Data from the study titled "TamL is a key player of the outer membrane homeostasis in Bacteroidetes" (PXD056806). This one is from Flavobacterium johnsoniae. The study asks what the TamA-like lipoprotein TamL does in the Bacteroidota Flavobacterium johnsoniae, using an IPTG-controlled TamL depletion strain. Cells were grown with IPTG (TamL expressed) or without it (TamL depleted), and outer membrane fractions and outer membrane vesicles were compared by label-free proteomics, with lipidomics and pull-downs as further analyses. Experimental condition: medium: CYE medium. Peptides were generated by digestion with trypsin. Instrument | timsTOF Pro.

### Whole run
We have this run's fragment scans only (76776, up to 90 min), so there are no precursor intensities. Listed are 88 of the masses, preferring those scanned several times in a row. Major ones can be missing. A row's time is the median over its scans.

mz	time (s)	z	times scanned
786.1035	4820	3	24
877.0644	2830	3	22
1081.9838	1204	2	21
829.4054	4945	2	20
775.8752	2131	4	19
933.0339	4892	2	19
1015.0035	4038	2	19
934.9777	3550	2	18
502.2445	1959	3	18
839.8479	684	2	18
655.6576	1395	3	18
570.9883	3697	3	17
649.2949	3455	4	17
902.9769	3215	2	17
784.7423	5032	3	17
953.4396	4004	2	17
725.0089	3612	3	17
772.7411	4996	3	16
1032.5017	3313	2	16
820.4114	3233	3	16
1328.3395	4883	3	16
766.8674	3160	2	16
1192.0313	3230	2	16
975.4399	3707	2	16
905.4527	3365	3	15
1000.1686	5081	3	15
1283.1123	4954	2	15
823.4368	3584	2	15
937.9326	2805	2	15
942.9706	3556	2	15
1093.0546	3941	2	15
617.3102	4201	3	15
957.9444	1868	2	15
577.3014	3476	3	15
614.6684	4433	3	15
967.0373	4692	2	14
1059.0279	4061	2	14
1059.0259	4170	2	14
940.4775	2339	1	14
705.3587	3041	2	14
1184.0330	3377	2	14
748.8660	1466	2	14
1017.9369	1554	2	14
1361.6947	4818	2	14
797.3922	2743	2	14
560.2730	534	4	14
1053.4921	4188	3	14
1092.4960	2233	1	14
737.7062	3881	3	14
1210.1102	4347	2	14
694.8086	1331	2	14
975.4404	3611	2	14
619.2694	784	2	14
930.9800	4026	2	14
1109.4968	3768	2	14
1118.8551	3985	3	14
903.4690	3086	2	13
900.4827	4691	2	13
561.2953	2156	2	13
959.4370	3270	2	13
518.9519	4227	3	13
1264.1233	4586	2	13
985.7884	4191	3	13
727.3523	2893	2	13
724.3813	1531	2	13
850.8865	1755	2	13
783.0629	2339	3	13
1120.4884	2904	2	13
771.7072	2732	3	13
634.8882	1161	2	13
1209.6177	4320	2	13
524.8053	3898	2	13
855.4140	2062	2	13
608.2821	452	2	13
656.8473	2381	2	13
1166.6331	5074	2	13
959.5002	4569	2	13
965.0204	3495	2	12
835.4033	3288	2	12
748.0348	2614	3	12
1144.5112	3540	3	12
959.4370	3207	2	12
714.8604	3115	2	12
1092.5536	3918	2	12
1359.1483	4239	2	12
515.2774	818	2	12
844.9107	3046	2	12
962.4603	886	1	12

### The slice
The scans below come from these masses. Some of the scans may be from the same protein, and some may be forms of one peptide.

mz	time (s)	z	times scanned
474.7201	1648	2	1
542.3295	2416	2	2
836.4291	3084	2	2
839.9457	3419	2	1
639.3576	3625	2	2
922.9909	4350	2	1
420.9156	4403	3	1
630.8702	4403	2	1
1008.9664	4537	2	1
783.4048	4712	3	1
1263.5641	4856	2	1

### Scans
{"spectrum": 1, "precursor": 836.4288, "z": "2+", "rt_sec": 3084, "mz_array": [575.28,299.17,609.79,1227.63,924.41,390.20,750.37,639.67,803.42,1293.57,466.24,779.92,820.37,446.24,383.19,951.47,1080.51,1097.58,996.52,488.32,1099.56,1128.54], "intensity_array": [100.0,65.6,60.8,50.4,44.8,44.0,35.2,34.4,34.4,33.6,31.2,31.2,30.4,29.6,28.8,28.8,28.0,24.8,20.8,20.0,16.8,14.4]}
Proposed peptide: NALFEPIHGSYPQAK (prob. 90%)
From: 3-isopropylmalate dehydrogenase (leuB, A5FFY7)
Ions assigned: 299.17 b3 | 390.20 int(LFE) | 446.24 b4 | 575.28 b5 | 750.37 y7 | 1097.58 y10

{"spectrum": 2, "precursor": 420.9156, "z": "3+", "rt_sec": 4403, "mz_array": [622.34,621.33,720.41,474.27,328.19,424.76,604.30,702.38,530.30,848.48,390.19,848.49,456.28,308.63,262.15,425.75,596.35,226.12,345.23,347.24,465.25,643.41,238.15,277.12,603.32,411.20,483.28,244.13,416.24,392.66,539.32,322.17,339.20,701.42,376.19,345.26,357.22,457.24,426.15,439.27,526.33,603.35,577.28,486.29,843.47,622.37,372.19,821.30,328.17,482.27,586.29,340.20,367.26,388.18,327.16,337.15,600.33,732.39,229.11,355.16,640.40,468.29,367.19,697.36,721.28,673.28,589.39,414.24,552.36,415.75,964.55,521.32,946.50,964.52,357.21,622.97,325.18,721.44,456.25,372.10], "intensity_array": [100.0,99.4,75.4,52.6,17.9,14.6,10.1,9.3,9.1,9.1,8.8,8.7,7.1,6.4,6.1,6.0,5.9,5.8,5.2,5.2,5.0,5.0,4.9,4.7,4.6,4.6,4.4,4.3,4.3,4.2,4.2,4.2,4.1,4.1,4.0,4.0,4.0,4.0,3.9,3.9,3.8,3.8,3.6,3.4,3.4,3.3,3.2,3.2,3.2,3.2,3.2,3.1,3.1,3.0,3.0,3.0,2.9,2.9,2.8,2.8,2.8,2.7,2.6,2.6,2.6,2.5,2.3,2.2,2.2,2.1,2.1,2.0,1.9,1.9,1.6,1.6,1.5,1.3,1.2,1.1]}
Proposed peptide: ALLDKVFELGR (prob. 99%)
From: GTP cyclohydrolase (SAMN05444388_105167, A0A1M5NY42)
Ions assigned: 244.13 int(DK) | 277.12 int(FE) | 328.19 y3-17 | 345.23 y3 | 376.19 int(VFE) | 415.75 y7-18^2+ | 416.24 y7-17^2+ | 424.76 y7^2+ | 456.25 y4-18 | 456.28 int(LDKV) | 457.24 y4-17 | 474.27 y4 | 482.27 y8^2+ | 530.30 y9-17^2+ | 603.32 y5-18 | 604.30 y5-17 | 621.33 y5 | 640.40 b6 | 702.38 y6-18 | 720.41 y6 | 848.49 y7 | 946.50 y8-17

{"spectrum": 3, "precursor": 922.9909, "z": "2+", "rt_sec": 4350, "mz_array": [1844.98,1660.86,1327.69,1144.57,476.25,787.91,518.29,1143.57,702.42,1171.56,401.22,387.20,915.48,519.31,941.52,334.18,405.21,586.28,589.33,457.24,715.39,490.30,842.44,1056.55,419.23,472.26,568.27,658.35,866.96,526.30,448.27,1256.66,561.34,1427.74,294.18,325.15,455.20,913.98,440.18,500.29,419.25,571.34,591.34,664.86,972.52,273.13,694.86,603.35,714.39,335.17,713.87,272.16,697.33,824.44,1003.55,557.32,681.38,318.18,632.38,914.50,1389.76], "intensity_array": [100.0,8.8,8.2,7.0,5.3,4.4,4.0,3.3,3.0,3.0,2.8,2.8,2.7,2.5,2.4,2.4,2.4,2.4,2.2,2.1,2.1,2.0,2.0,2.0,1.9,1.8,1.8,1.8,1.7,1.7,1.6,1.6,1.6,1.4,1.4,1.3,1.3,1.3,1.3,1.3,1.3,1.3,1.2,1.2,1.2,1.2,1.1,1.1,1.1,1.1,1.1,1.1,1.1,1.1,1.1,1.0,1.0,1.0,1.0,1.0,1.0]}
Proposed peptide: LASFVAISDVQKEYFK (prob. 99%)
From: GTP cyclohydrolase (SAMN05444388_105167, A0A1M5NY42)
Ions assigned: 272.16 b3 | 294.18 y2 | 334.18 int(SFV) | 401.22 b4-18 | 405.21 int(ASFV) | 419.23 b4 | 440.18 int(EYF) | 457.24 y3 | 490.30 a5 | 500.29 b5-18 | 518.29 b5 | 561.34 a6 | 568.27 y4-18 | 586.28 y4 | 589.33 b6 | 694.86 b13^2+ | 702.42 b7 | 713.87 y12^2+ | 714.39 y5 | 824.44 y6-18 | 842.44 y6 | 913.98 prec-18^2+ | 941.52 y7 | 1003.55 b10 | 1056.55 y8 | 1143.57 y9 | 1256.66 y10 | 1327.69 y11 | 1660.86 y14 | 1844.98 prec

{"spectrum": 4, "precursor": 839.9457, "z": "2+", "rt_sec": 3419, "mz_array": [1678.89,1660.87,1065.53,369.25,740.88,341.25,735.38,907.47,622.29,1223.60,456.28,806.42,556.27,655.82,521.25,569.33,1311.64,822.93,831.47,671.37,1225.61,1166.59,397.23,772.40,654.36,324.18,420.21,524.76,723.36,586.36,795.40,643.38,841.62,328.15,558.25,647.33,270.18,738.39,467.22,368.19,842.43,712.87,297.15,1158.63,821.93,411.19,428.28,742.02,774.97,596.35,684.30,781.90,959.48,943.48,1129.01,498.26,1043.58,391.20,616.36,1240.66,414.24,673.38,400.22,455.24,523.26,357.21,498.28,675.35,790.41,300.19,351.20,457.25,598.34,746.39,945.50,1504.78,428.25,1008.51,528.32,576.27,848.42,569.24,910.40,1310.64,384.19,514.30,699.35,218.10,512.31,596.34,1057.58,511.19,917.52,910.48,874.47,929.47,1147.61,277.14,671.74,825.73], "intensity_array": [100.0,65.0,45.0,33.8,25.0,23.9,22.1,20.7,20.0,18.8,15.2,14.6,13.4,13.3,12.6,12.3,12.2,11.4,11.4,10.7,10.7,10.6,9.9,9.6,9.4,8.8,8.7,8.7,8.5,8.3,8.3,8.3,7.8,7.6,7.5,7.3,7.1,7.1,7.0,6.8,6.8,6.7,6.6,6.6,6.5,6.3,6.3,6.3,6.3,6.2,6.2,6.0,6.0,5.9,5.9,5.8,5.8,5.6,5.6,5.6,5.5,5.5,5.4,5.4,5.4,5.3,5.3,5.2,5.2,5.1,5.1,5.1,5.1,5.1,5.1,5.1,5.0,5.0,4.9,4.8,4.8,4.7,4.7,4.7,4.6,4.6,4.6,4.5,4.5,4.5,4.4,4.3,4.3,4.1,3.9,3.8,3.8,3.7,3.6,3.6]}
Proposed peptide: VVGLSGTGTTALTTNMR (prob. 99%)
From: Peptidase family M57 (Fjoh_4241, A5FC16)
Ions assigned: 270.18 int(VGL) | 341.25 a4 | 357.21 int(VGLS) | 369.25 b4 | 420.21 y3 | 456.28 b5 | 521.25 y4 | 524.76 y10-17^2+ | 596.34 b7-18 | 622.29 y5 | 655.82 y13^2+ | 671.37 b8 | 735.38 y6 | 740.88 y15^2+ | 781.90 y16-17^2+ | 790.41 y16^2+ | 806.42 y7 | 907.47 y8 | 1008.51 y9 | 1057.58 b12 | 1065.53 y10 | 1158.63 b13 | 1166.59 y11 | 1223.60 y12 | 1310.64 y13 | 1504.78 b16 | 1678.89 prec

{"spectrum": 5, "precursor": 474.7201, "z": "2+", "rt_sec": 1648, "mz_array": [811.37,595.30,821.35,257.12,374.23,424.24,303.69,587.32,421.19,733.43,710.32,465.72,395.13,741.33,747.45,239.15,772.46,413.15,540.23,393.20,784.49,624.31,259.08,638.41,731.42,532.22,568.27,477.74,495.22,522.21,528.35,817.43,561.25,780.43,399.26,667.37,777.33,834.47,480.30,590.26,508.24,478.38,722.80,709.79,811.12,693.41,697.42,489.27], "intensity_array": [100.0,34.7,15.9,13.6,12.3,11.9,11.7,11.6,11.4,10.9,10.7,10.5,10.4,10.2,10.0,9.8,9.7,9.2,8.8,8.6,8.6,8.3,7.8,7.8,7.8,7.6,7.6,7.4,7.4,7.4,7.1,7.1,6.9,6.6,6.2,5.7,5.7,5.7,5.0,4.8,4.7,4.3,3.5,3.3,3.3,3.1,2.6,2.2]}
Proposed peptide: HTDWFSR (prob. 98%)
From: Peptidase family M57 (Fjoh_4241, A5FC16)
Ions assigned: 421.19 int(WFS) | 465.72 prec-18^2+ | 522.21 b4-18 | 540.23 b4 | 595.30 y4 | 710.32 y5 | 811.37 y6

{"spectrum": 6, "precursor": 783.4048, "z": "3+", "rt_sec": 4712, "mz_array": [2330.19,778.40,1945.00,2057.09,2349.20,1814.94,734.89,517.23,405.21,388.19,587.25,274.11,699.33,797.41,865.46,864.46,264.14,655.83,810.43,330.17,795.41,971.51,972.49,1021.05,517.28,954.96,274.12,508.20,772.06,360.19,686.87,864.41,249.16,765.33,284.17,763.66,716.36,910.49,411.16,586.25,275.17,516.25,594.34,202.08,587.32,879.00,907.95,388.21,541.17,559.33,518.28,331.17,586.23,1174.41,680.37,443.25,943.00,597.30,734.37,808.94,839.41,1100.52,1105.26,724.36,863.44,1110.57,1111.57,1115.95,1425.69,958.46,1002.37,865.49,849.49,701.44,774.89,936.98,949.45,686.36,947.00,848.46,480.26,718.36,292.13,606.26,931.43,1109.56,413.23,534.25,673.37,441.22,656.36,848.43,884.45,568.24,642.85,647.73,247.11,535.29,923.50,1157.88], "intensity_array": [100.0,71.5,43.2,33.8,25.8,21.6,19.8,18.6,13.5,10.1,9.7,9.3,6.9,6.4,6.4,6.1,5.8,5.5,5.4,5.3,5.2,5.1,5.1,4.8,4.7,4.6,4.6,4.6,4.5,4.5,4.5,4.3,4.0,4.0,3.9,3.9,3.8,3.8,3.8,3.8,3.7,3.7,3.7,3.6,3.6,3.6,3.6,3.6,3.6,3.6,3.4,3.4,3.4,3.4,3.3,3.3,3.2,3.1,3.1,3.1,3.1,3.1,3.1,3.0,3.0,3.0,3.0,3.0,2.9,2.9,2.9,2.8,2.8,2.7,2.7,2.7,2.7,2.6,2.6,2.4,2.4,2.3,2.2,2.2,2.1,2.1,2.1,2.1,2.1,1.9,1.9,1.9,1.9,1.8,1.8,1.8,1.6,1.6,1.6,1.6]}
Proposed peptide: QYIESIFPFSNVKPEFFQK (prob. 99%)
From: GTP cyclohydrolase (SAMN05444388_105167, A0A1M5NY42)
Ions assigned: 264.14 a2 | 274.12 b2-18 | 275.17 y2 | 292.13 b2 | 330.17 int(IES) | 388.19 b3-17 | 405.21 b3 | 516.25 b4-18 | 517.23 b4-17 | 534.25 b4 | 686.36 y17^3+ | 716.36 b6-18 | 734.37 b6 | 795.41 y6 | 863.44 b7-18 | 864.41 b7-17 | 864.46 y14^2+ | 923.50 y7 | 972.49 y16^2+ | 1110.57 y18^2+ | 1425.69 b12 | 1814.94 y15 | 2057.09 y17

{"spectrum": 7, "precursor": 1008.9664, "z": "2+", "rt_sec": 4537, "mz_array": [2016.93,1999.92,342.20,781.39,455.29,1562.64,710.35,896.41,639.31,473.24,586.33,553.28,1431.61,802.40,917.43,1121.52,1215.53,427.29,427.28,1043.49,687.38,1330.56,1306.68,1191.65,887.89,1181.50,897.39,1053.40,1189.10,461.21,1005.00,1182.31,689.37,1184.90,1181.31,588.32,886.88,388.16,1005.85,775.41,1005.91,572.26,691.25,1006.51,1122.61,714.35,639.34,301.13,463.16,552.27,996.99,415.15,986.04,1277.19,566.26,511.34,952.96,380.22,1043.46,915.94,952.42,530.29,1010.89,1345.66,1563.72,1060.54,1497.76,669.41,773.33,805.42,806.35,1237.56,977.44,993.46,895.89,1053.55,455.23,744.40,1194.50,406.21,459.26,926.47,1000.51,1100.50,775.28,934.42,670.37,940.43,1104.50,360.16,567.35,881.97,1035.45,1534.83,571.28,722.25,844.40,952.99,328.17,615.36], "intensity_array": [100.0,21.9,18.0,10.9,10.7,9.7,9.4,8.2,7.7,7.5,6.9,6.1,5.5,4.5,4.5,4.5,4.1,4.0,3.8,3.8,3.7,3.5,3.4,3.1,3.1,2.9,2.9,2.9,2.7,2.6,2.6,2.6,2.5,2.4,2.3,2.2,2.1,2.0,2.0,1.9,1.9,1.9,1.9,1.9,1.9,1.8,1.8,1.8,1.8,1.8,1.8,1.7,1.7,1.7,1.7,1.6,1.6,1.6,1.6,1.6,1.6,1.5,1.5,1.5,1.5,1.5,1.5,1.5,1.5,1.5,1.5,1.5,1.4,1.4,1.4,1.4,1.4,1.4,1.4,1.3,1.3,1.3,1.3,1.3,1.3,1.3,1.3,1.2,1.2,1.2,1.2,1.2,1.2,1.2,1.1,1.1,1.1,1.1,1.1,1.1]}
Proposed peptide: IIDLMTDDGFDAASDYVR (prob. 99%)
From: Iron-sulfur cluster assembly protein (SAMN05444388_101758, A0A1M5H9M5)
Ions assigned: 342.20 b3 | 360.16 int(DLM) | 427.29 a4 | 455.29 b4 | 461.21 int(DLMT) | 473.24 int(IDLM) | 552.27 y4 | 586.33 b5 | 639.31 y5 | 687.38 b6 | 710.35 y6 | 781.39 y7 | 802.40 b7 | 886.88 y16-18^2+ | 895.89 y16^2+ | 896.41 y8 | 917.43 b8 | 952.42 y17^2+ | 1043.49 y9 | 1100.50 y10 | 1121.52 b10 | 1215.53 y11 | 1330.56 y12 | 1431.61 y13 | 1562.64 y14 | 2016.93 prec

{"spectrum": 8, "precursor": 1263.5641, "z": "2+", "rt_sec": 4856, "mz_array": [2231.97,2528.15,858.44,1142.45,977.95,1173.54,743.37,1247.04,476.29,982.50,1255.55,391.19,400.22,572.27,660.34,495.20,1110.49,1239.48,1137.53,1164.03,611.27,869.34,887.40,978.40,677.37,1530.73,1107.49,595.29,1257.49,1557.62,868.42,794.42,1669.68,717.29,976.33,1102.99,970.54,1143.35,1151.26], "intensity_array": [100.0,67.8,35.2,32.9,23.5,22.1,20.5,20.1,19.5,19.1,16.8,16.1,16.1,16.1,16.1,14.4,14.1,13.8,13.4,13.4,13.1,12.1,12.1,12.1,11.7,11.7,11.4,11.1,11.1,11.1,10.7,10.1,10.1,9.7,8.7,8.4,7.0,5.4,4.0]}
Proposed peptide: AC[+57.0215]FGSNETGAFNANDITALNYLY (prob. 60%) / none of these (prob. 40%)
From: Peptidase family M57 (Fjoh_4241, A5FC16), if the peptide is right
Ions assigned: 400.22 int(TALN) | 572.27 y4 | 1142.45 b11 | 1239.48 b12-17 | 1669.68 b16 | 2231.97 b21

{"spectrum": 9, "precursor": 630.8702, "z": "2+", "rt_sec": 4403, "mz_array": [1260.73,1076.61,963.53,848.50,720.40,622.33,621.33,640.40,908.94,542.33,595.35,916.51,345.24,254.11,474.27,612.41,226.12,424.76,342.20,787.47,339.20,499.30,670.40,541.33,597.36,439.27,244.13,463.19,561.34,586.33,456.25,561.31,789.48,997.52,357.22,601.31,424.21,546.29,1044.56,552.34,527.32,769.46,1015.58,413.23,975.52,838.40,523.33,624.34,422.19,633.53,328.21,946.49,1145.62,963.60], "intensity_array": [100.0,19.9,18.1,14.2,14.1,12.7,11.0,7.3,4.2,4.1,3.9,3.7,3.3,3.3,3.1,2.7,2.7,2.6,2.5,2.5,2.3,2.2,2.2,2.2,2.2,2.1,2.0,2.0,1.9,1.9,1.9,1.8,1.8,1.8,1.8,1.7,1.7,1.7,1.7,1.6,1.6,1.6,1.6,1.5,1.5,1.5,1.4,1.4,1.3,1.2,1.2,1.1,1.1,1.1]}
The same neutral mass as scan 2, in a different charge state and at about the same time. The peaks in common include that scan's b6, y4, y5, y6, y7 and y7^2+.
Proposed peptide: ALLDKVFELGR (prob. 99%)
From: GTP cyclohydrolase (SAMN05444388_105167, A0A1M5NY42)
Ions assigned: 342.20 int(LLD) | 413.23 b4 | 424.76 y7^2+ | 456.25 y4-18 | 474.27 y4 | 523.33 b5-18 | 541.33 b5 | 595.35 y10^2+ | 612.41 a6 | 621.33 y5 | 640.40 b6 | 720.40 y6 | 769.46 b7-18 | 787.47 b7 | 848.50 y7 | 916.51 b8 | 946.49 y8-17 | 963.53 y8 | 1076.61 y9 | 1260.73 prec

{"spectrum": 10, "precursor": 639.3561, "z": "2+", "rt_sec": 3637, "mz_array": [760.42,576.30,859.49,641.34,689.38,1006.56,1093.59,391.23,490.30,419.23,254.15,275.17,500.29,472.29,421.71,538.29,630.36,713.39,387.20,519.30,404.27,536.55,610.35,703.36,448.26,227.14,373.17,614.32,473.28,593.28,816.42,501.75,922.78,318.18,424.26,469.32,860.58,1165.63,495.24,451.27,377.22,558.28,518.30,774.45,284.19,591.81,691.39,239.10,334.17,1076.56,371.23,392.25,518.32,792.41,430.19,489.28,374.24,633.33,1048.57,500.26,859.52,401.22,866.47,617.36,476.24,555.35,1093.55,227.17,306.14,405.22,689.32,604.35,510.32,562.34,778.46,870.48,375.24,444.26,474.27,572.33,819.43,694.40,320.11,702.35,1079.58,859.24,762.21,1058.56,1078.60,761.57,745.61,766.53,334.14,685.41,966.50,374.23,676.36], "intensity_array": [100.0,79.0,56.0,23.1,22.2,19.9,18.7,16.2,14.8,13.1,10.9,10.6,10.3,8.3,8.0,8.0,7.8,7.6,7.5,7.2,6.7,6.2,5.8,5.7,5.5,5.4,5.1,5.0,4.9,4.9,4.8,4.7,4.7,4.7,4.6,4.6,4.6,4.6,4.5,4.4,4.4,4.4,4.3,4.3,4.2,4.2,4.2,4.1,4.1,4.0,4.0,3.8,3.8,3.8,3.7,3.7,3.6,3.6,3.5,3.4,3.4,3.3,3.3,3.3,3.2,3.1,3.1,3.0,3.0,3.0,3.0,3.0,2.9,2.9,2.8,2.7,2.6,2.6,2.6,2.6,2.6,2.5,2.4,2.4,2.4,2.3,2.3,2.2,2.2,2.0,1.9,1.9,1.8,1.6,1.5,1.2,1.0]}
Relative to scan 3, the neutral mass is about 567.27 Da lighter. Shared peaks include scan 3's b4 and b5. Shifted by that mass: scan 3's y6 to 275.17 (y2 here), y7 to 374.24 (y3 here), y9 to 576.30 (y5 here), y10 to 689.38 (y6 here), y11 to 760.42 (y7 here).
Proposed peptide: LASFVAISDVQK (prob. 99%)
From: GTP cyclohydrolase (SAMN05444388_105167, A0A1M5NY42)
Ions assigned: 254.15 b3-18 | 275.17 y2 | 318.18 int(FVA) | 374.24 y3 | 391.23 a4 | 401.22 b4-18 | 419.23 b4 | 430.19 int(SDVQ) | 490.30 a5 | 500.29 b5-18 | 518.30 b5 | 538.29 y10-18^2+ | 558.28 y5-18 | 576.30 y5 | 630.36 prec-18^2+ | 689.38 y6 | 760.42 y7 | 859.49 y8 | 1006.56 y9 | 1076.56 y10-17 | 1093.59 y10

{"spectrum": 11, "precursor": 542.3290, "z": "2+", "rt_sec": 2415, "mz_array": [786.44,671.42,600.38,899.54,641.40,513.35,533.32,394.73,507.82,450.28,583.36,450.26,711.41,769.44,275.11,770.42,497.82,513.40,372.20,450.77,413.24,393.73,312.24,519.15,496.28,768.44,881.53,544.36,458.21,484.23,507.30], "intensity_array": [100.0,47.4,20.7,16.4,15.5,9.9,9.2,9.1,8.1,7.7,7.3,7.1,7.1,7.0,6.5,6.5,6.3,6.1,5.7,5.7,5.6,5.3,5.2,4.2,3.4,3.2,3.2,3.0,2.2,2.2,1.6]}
Proposed peptide: ALIDASPLKR (prob. 99%)
From: 3-isopropylmalate dehydrogenase (leuB, A5FFY7)
Ions assigned: 393.73 y7^2+ | 413.24 b4 | 450.26 y8^2+ | 497.82 y9-18^2+ | 513.35 y4 | 533.32 prec-18^2+ | 583.36 y5-17 | 600.38 y5 | 671.42 y6 | 768.44 y7-18 | 786.44 y7 | 881.53 y8-18 | 899.54 y8

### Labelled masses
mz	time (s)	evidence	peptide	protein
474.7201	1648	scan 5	HTDWFSR	Peptidase family M57 (A5FC16)
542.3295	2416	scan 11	ALIDASPLKR	leuB
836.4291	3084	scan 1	NALFEPIHGSYPQAK	leuB
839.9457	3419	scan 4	VVGLSGTGTTALTTNMR	Peptidase family M57 (A5FC16)
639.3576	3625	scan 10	LASFVAISDVQK	GTP cyclohydrolase (A0A1M5NY42)
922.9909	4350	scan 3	LASFVAISDVQKEYFK	GTP cyclohydrolase (A0A1M5NY42)
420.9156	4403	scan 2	ALLDKVFELGR	GTP cyclohydrolase (A0A1M5NY42)
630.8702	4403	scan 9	ALLDKVFELGR	GTP cyclohydrolase (A0A1M5NY42)
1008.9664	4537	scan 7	IIDLMTDDGFDAASDYVR	Iron-sulfur cluster assembly protein (A0A1M5H9M5)
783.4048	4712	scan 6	QYIESIFPFSNVKPEFFQK	GTP cyclohydrolase (A0A1M5NY42)
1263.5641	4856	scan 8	AC[+57.0215]FGSNETGAFNANDITALNYLY (uncertain)	Peptidase family M57 (A5FC16), if the peptide is right

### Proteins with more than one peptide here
- Scans 1 and 11: 2 peptides of 3-isopropylmalate dehydrogenase (leuB, A5FFY7). These scans cover residues 114-123 and 270-284 of its 372 residues.
- Scans 2, 3, 6, 9 and 10: 4 peptides of GTP cyclohydrolase (SAMN05444388_105167, A0A1M5NY42). These scans cover residues 103-113, 168-186 and 226-241 of its 372 residues.
- Scans 4 and 5: 2 peptides of Peptidase family M57 (Fjoh_4241, A5FC16). These scans cover residues 111-127 and 214-220 of its 276 residues. Scan 8 may belong here too.